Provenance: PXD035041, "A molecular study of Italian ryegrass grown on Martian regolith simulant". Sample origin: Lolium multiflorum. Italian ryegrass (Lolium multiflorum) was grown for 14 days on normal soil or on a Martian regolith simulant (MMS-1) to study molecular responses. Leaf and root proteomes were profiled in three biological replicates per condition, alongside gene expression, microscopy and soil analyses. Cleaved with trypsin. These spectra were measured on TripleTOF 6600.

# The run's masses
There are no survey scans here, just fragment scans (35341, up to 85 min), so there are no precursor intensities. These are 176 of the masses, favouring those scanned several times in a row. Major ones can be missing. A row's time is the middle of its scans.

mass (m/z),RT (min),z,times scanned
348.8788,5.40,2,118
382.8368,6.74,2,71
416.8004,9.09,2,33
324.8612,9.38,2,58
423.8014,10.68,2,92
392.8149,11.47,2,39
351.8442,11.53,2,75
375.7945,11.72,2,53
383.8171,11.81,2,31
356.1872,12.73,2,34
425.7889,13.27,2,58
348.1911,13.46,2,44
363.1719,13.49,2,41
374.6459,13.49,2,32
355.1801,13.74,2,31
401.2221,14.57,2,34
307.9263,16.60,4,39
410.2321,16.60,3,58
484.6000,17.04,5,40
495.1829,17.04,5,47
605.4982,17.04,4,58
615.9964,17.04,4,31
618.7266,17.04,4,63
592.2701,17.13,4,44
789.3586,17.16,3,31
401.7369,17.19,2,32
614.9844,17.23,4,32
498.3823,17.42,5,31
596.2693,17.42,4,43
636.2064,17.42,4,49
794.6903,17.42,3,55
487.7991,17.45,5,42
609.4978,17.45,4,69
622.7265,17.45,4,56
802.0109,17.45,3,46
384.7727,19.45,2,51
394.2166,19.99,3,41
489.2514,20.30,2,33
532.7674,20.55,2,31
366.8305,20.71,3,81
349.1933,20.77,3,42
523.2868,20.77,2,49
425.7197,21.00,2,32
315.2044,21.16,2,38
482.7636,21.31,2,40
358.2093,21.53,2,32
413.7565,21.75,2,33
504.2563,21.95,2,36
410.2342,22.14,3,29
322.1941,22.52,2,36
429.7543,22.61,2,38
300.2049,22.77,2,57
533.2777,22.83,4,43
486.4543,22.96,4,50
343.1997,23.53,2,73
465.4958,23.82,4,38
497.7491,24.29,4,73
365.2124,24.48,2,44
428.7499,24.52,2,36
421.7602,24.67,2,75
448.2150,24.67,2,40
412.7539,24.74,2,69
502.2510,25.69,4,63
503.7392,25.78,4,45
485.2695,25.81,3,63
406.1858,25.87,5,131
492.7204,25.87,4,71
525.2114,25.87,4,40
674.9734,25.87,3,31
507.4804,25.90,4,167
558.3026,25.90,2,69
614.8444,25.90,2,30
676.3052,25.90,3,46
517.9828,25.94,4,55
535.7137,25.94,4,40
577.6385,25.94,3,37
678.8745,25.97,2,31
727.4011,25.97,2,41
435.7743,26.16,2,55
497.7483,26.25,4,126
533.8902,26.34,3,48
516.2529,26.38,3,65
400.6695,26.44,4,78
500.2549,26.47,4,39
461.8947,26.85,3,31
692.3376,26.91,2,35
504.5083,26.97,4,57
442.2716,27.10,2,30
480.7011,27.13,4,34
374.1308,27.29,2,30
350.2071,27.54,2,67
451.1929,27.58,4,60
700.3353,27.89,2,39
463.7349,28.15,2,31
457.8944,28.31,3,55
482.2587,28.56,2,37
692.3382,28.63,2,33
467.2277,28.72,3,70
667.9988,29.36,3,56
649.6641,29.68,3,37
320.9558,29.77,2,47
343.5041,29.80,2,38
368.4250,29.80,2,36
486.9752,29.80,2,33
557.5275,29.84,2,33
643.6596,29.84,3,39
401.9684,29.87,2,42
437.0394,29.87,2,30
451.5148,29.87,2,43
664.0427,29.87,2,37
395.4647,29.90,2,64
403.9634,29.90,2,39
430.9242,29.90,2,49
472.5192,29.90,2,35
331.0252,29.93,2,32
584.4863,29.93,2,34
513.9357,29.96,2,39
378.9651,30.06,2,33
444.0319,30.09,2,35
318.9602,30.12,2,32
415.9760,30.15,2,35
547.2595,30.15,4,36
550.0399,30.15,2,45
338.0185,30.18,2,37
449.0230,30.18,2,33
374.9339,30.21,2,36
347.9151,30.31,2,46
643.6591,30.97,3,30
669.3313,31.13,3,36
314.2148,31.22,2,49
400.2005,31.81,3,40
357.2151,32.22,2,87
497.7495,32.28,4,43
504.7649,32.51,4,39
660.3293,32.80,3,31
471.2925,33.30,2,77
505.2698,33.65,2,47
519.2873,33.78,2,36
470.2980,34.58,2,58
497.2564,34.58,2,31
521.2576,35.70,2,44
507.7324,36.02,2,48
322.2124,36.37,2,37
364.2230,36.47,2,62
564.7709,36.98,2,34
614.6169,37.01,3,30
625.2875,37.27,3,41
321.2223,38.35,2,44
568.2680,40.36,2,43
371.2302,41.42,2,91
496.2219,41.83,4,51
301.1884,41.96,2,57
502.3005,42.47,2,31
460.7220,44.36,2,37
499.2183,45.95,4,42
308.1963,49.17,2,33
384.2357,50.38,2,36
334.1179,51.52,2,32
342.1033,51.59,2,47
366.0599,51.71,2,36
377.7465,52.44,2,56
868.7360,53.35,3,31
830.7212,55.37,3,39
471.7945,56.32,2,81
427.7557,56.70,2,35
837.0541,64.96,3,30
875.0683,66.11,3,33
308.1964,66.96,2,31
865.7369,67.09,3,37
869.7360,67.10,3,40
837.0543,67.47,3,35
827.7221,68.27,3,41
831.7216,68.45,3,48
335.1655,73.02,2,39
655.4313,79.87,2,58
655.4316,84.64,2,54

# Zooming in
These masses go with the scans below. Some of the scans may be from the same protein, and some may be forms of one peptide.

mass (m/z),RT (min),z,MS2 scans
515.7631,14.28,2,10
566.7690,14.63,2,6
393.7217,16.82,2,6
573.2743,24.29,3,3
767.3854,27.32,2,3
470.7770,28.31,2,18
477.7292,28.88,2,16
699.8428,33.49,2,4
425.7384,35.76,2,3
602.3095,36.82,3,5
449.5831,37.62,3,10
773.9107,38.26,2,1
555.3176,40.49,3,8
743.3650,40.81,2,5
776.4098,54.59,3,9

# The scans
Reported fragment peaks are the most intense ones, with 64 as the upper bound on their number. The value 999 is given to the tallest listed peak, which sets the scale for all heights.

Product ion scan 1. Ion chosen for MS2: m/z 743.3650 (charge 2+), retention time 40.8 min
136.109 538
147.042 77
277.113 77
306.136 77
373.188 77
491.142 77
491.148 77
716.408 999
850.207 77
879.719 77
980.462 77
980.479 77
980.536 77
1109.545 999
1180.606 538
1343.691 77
Possible identities:
* AAYAETYGEELLR, 90%
Protein: Annexin (QYE76_025450, A0AAD8RIK6)
Peak labels: 716.408 [y6] | 1109.545 [y9] | 1180.606 [y10] | 306.136 [b3] | 980.479 [y8] | 1343.691 [y11]

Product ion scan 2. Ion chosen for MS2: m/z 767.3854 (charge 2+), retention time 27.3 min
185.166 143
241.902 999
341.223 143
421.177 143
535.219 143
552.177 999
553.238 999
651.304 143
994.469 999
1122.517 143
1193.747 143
Possible identities:
* VLQAQDDLVNQM(+31.99)K, 40%
Protein: V-type proton ATPase subunit E (QYE76_054324, A0AAD8SYW5), if the peptide is right
Peak labels: 553.238 [y9-NH3 2+] | 994.469 [y8] | 185.166 [a2] | 341.223 [b3] | 421.177 [y3-NH3] | 535.219 [y4-NH3] | 651.304 [y5] | 1122.517 [y9]

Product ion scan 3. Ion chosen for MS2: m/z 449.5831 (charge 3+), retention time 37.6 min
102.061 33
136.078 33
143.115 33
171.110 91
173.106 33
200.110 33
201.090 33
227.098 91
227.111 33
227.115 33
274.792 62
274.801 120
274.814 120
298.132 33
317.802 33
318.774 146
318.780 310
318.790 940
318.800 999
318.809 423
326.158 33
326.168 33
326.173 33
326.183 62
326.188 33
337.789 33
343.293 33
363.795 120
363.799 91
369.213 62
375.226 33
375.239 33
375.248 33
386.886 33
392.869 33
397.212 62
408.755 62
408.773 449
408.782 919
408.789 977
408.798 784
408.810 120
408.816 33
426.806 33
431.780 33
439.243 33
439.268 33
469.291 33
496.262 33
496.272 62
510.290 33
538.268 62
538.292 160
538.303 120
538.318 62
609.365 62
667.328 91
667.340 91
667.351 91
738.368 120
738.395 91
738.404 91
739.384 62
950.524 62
Possible identities:
* VAPEVIAEYTVR, 90%
Protein: Fructose-bisphosphate aldolase (QYE76_057185, A0AAD8WNU3)
Peak labels: 538.303 [y4] | 738.368 [y6] | 171.110 [b2] | 667.340 [y5] | 369.213 [a4] | 397.212 [b4] | 496.272 [b5] | 609.365 [b6] | 950.524 [y8] | 136.078 [imm. Y] | 143.115 [a2] | 375.239 [y3]

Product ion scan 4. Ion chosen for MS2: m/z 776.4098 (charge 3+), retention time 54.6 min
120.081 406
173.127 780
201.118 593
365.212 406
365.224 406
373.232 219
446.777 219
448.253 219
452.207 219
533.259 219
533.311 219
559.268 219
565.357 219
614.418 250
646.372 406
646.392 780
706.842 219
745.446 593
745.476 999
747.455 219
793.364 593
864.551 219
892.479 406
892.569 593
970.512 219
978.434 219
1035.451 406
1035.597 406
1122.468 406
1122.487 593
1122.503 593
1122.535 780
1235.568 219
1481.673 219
Possible identities:
* TVPPAVPAIVFLSGGQSEEEATK, 90%
Protein: Fructose-bisphosphate aldolase (QYE76_057185, A0AAD8WNU3)
Peak labels: 173.127 [a2] | 201.118 [b2] | 793.364 [y7] | 1122.487 [y11] | 120.081 [imm. F] | 365.212 [int(VPPA)] | 1035.451 [y10] | 448.253 [y4] | 452.207 [y8-H2O 2+] | 533.311 [int(PPAVPA)] | 559.268 [y5-H2O] | 978.434 [y9] | 1235.568 [y12] | 1481.673 [y14]

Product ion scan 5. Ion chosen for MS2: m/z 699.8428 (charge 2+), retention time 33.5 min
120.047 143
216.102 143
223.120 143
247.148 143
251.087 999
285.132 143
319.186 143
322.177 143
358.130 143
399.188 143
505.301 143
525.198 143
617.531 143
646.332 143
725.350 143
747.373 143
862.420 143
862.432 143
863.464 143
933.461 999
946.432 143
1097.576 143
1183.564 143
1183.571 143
Possible identities:
* SAGSYADELVSTAK, 90%
Protein: Fructose-bisphosphate aldolase (QYE76_049373, A0AAD8SP77)
Peak labels: 933.461 [y9] | 216.102 [b3] | 319.186 [y3] | 505.301 [y5] | 862.432 [y8] | 1183.571 [y11]

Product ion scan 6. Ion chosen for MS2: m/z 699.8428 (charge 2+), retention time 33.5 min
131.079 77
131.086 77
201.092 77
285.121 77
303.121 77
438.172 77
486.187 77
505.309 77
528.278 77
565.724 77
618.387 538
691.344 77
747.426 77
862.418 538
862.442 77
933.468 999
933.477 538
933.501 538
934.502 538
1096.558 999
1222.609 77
The same precursor as scan 5 and at about the same time. Shared peaks include scan 5's y5, y8 and y9.
Possible identities:
* SAGSYADELVSTAK, 90%
Protein: Fructose-bisphosphate aldolase (QYE76_049373, A0AAD8SP77)
Peak labels: 1096.558 [y10] | 618.387 [y6] | 933.477 [y9] | 131.079 [a2] | 285.121 [b4-H2O] | 303.121 [b4] | 505.309 [y5] | 691.344 [precursor-NH3 2+] | 747.426 [y7] | 862.442 [y8] | 1222.609 [y12-H2O]

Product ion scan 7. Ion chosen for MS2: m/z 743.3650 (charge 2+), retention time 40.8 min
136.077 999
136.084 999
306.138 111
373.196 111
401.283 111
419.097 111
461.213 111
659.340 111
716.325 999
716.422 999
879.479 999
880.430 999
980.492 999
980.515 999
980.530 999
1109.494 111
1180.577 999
Possible identities:
* AAYAETYGEELLR, 90%
Protein: Annexin (QYE76_025450, A0AAD8RIK6)
Peak labels: 136.077 [imm. Y] | 716.422 [y6] | 879.479 [y7] | 980.515 [y8] | 1180.577 [y10] | 306.138 [b3] | 401.283 [y3]

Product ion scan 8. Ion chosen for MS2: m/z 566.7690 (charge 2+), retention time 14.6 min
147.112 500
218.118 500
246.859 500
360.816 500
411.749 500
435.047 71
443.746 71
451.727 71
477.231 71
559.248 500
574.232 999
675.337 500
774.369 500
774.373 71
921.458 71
Possible identities:
* PNM(+15.99)VTPGSDAK, 95%
Protein: Fructose-bisphosphate aldolase (QYE76_057185, A0AAD8WNU3)
Peak labels: 147.112 [y1] | 559.248 [b5] | 675.337 [y7] | 477.231 [y5] | 774.373 [y8] | 921.458 [y9]

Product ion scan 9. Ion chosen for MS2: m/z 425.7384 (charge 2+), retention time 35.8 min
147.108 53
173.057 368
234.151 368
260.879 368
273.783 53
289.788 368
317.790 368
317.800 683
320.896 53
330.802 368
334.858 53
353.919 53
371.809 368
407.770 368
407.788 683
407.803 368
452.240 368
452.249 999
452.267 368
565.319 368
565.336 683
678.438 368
Possible identities:
* DGLLFASK, 90%
Protein: monodehydroascorbate reductase (NADH) (QYE76_006909, A0AAD8RXZ2)
Peak labels: 452.249 [y4] | 565.336 [y5] | 173.057 [b2] | 234.151 [y2] | 678.438 [y6] | 147.108 [y1]

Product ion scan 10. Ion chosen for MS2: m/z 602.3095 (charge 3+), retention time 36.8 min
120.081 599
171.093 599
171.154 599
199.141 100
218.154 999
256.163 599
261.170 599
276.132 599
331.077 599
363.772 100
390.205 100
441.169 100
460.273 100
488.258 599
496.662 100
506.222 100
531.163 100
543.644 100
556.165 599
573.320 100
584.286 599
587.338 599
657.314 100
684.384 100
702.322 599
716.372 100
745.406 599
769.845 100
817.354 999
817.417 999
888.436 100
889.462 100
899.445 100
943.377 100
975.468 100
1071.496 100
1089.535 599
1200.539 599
Possible identities:
* VVGAFLEGGSADENGAIAK, 99%
Protein: monodehydroascorbate reductase (NADH) (QYE76_006909, A0AAD8RXZ2)
Peak labels: 218.154 [y2] | 817.417 [y8] | 120.081 [imm. F] | 171.154 [a2] | 256.163 [b3] | 276.132 [int(GAF)] | 488.258 [y10 2+] | 587.338 [b6] | 1089.535 [y12] | 1200.539 [y13-H2O] | 199.141 [b2] | 390.205 [int(FLE)] | 573.320 [y6] | 657.314 [y14-H2O 2+] | 684.384 [y7-H2O] | 716.372 [b7] | 888.436 [y9] | 899.445 [b10-H2O] | 975.468 [y10] | 1071.496 [y12-H2O]

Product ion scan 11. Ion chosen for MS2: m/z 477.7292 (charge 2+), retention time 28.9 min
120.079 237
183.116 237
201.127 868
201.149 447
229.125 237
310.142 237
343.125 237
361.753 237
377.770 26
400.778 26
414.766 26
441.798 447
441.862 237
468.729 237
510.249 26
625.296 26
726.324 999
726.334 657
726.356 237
Possible identities:
* DLTDSLM(+31.99)K, 90%
Protein: Actin (QYE76_060404, A0AAD8RZ03)
Peak labels: 201.127 [a2] | 726.334 [y6] | 229.125 [b2] | 310.142 [y2] | 468.729 [precursor-H2O 2+] | 510.249 [y4] | 625.296 [y5]

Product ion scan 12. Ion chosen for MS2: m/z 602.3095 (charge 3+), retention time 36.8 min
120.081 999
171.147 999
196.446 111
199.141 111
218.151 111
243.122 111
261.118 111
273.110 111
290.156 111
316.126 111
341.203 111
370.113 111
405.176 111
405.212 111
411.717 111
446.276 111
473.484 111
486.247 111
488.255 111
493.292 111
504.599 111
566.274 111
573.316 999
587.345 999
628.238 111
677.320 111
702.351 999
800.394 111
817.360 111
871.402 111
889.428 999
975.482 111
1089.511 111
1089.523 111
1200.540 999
Same precursor as scan 10 and at about the same time. Shared peaks include that scan's b2, b6, y2, y6, y10, y10 2+ and y12.
Possible identities:
* VVGAFLEGGSADENGAIAK, 90%
Protein: monodehydroascorbate reductase (NADH) (QYE76_006909, A0AAD8RXZ2)
Peak labels: 120.081 [imm. F] | 171.147 [a2] | 573.316 [y6] | 587.345 [b6] | 702.351 [y7] | 1200.540 [y13-H2O] | 199.141 [b2] | 218.151 [y2] | 488.255 [y10 2+] | 800.394 [y8-NH3] | 871.402 [y9-NH3] | 975.482 [y10] | 1089.523 [y12]

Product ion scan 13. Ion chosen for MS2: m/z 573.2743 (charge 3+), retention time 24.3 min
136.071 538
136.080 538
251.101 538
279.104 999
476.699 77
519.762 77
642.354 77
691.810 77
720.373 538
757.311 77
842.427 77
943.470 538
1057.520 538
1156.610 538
Possible identities:
* YDGPEVNTSLAHSEAK, 90%
Protein: Annexin (QYE76_025450, A0AAD8RIK6)
Peak labels: 279.104 [b2] | 136.080 [a1] | 251.101 [a2] | 720.373 [y14 2+] | 943.470 [y9] | 1057.520 [y10] | 1156.610 [y11] | 757.311 [b7-H2O] | 842.427 [y8]

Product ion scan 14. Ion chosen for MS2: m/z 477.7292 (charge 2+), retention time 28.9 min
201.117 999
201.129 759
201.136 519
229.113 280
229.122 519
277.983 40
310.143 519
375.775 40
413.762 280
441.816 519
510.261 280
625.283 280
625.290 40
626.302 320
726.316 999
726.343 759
The same precursor as scan 11 and at about the same time. Recurring here: that scan's b2, y2, y4, y5 and y6.
Possible identities:
* DLTDSLM(+31.99)K, 90%
Protein: Actin (QYE76_060404, A0AAD8RZ03)
Peak labels: 201.129 [a2] | 726.343 [y6] | 229.122 [b2] | 310.143 [y2] | 510.261 [y4] | 625.290 [y5]

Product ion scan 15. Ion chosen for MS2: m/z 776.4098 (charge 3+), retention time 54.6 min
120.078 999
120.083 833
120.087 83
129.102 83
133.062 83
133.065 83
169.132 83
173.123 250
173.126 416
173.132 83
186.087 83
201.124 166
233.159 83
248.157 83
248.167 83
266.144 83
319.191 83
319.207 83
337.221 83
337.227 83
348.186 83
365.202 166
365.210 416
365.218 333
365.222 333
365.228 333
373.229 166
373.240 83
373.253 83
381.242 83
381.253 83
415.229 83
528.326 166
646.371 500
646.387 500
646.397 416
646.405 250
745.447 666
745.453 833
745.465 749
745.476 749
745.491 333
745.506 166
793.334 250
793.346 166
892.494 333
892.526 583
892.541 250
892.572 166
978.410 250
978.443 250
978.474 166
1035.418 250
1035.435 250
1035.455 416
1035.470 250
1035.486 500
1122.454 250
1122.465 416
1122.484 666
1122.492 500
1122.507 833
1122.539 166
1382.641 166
Same precursor as scan 4 and at about the same time. Shared peaks include scan 4's b2, y7, y9, y10 and y11.
Possible identities:
* TVPPAVPAIVFLSGGQSEEEATK, 90%
Protein: Fructose-bisphosphate aldolase (QYE76_057185, A0AAD8WNU3)
Peak labels: 120.083 [imm. F] | 1122.492 [y11] | 173.126 [a2] | 1035.455 [y10] | 978.443 [y9] | 201.124 [b2] | 793.346 [y7] | 1382.641 [y13] | 129.102 [y1-H2O] | 248.157 [y2] | 319.191 [y3]

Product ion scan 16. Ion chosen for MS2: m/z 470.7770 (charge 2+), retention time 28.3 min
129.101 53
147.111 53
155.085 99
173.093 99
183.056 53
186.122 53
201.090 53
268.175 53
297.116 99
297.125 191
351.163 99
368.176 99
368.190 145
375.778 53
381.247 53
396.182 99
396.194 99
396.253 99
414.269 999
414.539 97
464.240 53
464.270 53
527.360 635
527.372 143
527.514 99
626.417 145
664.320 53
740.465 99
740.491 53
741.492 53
Possible identities:
* EANVLPGIK, 99%
Protein: Fructose-bisphosphate aldolase (QYE76_057185, A0AAD8WNU3)
Peak labels: 414.269 [y4] | 527.360 [y5] | 626.417 [y6] | 173.093 [a2] | 297.116 [b3-H2O] | 396.182 [b4-H2O] | 396.253 [y4-H2O] | 740.465 [y7] | 129.101 [y1-H2O] | 147.111 [y1] | 201.090 [b2] | 381.247 [int(LPGI)] | 664.320 [b7-NH3]

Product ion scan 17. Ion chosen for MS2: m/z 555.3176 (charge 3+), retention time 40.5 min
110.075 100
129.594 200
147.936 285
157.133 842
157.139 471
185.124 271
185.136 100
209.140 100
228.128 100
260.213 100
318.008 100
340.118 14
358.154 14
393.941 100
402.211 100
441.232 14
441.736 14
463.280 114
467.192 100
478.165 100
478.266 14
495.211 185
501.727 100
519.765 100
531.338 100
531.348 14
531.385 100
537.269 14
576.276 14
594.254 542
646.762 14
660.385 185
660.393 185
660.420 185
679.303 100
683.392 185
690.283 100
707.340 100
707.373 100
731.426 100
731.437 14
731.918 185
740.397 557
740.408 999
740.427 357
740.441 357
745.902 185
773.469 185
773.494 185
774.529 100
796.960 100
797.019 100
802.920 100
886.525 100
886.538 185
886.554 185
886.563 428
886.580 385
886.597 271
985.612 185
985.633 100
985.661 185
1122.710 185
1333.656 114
Possible identities:
* ALNDQHVLLEGTLLK, 99%
Protein: Fructose-bisphosphate aldolase (QYE76_057185, A0AAD8WNU3)
Peak labels: 740.408 [y13 2+] | 157.133 [a2] | 886.563 [y8] | 185.124 [b2] | 660.393 [y6] | 683.392 [y12 2+] | 731.918 [y13-NH3 2+] | 773.469 [y7] | 1122.710 [y10] | 679.303 [b6] | 731.426 [y13-H2O 2+] | 796.960 [y14 2+] | 985.633 [y9] | 531.348 [y5]

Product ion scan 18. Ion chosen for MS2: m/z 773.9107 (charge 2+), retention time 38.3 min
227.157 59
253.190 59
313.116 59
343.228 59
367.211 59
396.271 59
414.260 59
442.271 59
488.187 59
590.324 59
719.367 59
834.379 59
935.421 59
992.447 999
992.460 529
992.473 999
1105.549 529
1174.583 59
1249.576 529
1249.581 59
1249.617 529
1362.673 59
Possible identities:
* LAIGSIGTDENSLTR, 99%
Protein: Annexin (QYE76_025450, A0AAD8RIK6)
Peak labels: 992.460 [y9] | 1105.549 [y10] | 1249.617 [y12] | 442.271 [b5] | 590.324 [y5] | 719.367 [y6] | 834.379 [y7] | 935.421 [y8] | 1174.583 [y11-H2O] | 1362.673 [y13]

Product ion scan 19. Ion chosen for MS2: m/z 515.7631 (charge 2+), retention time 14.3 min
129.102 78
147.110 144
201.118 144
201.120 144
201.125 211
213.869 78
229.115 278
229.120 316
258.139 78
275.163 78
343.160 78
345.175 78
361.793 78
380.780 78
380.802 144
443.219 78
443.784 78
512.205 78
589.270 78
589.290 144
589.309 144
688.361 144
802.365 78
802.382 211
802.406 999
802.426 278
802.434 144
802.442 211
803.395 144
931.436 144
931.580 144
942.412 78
Possible identities:
* VENVENAQK, 99%
Protein: Fructose-bisphosphate aldolase (QYE76_057185, A0AAD8WNU3)
Peak labels: 802.406 [y7] | 229.120 [b2] | 229.115 [int(VE)] | 201.125 [a2] | 147.110 [y1] | 589.290 [y5] | 688.361 [y6] | 931.436 [y8] | 129.102 [y1-H2O] | 258.139 [y2-NH3] | 275.163 [y2] | 343.160 [b3] | 443.219 [y4-NH3]

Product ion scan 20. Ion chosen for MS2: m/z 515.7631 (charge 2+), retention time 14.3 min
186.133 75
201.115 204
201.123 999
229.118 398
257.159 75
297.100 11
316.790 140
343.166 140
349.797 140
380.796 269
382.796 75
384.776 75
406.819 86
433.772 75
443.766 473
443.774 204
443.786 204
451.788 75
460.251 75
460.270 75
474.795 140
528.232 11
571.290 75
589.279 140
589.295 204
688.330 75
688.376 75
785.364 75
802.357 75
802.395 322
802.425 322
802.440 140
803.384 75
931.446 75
Same precursor as scan 19 and at about the same time. Shared peaks include scan 19's b2, b3, y5, y6, y7 and y8.
Possible identities:
* VENVENAQK, 99%
Protein: Fructose-bisphosphate aldolase (QYE76_057185, A0AAD8WNU3)
Peak labels: 201.123 [a2] | 229.118 [b2] | 802.395 [y7] | 589.295 [y5] | 343.166 [b3] | 257.159 [y2-H2O] | 460.251 [y4] | 571.290 [b5] | 688.376 [y6] | 785.364 [y7-NH3] | 931.446 [y8]

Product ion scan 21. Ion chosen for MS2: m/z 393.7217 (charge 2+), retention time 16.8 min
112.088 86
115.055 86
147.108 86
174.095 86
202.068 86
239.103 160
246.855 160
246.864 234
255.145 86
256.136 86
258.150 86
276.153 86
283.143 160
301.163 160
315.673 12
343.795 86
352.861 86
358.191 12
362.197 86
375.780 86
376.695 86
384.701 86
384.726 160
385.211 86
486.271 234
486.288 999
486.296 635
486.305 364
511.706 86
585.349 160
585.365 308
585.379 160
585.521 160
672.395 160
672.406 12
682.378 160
Possible identities:
* NSVPLEK, 95%
Protein: Annexin (QYE76_025450, A0AAD8RIK6)
Peak labels: 486.296 [y4] | 585.365 [y5] | 283.143 [b3-H2O] | 384.726 [precursor-H2O 2+] | 672.395 [y6] | 147.108 [y1] | 258.150 [y2-H2O] | 276.153 [y2] | 385.211 [precursor-NH3 2+]

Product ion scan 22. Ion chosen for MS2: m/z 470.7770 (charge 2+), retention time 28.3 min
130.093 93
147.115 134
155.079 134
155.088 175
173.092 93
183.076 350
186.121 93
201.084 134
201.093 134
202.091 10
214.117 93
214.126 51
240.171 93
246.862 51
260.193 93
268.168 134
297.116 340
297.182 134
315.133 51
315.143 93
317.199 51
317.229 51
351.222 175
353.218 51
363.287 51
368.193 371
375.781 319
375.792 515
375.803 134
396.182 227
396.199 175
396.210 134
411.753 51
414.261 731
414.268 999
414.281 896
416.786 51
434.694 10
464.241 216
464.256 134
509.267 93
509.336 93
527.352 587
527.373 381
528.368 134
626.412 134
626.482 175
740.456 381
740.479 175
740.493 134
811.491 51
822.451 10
Same precursor as scan 16 and at about the same time. The peaks in common include that scan's b2, y1, y4, y5, y6 and y7.
Possible identities:
* EANVLPGIK, 99%
Protein: Fructose-bisphosphate aldolase (QYE76_057185, A0AAD8WNU3)
Peak labels: 414.268 [y4] | 527.352 [y5] | 740.456 [y7] | 183.076 [b2-H2O] | 297.116 [b3-H2O] | 396.182 [b4-H2O] | 147.115 [y1] | 201.084 [b2] | 626.412 [y6] | 173.092 [a2] | 260.193 [y2] | 509.267 [b5-H2O] | 315.133 [b3] | 811.491 [y8] | 202.091 [b2 13C]

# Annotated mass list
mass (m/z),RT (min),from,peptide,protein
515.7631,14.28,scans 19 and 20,VENVENAQK,Fructose-bisphosphate aldolase (A0AAD8WNU3)
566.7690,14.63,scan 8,PNM(+15.99)VTPGSDAK,Fructose-bisphosphate aldolase (A0AAD8WNU3)
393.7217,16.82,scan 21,NSVPLEK,Annexin (A0AAD8RIK6)
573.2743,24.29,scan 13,YDGPEVNTSLAHSEAK,Annexin (A0AAD8RIK6)
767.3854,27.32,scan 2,VLQAQDDLVNQM(+31.99)K (only a guess),"V-type proton ATPase subunit E (A0AAD8SYW5), if the peptide is right"
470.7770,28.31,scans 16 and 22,EANVLPGIK,Fructose-bisphosphate aldolase (A0AAD8WNU3)
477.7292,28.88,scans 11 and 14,DLTDSLM(+31.99)K,Actin (A0AAD8RZ03)
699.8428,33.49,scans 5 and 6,SAGSYADELVSTAK,Fructose-bisphosphate aldolase (A0AAD8SP77)
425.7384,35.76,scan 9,DGLLFASK,monodehydroascorbate reductase (NADH) (A0AAD8RXZ2)
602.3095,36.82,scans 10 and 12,VVGAFLEGGSADENGAIAK,monodehydroascorbate reductase (NADH) (A0AAD8RXZ2)
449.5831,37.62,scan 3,VAPEVIAEYTVR,Fructose-bisphosphate aldolase (A0AAD8WNU3)
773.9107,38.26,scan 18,LAIGSIGTDENSLTR,Annexin (A0AAD8RIK6)
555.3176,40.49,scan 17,ALNDQHVLLEGTLLK,Fructose-bisphosphate aldolase (A0AAD8WNU3)
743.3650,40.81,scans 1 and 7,AAYAETYGEELLR,Annexin (A0AAD8RIK6)
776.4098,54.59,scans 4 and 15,TVPPAVPAIVFLSGGQSEEEATK,Fructose-bisphosphate aldolase (A0AAD8WNU3)

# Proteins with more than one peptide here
- Scans 1, 7, 13, 18 and 21: 4 peptides of Annexin (QYE76_025450, A0AAD8RIK6). These scans cover residues 51-63, 158-173, 252-266 and 287-293 of its 315 residues.
- Scans 3, 4, 8, 15, 16, 17, 19, 20 and 22: 6 peptides of Fructose-bisphosphate aldolase (QYE76_057185, A0AAD8WNU3). These scans cover residues 95-103, 211-236, 238-249, 254-276 and 312-320 of its 358 residues.
- Scans 9, 10 and 12: 2 peptides of monodehydroascorbate reductase (NADH) (QYE76_006909, A0AAD8RXZ2). These scans cover residues 392-410 and 427-434 of its 435 residues.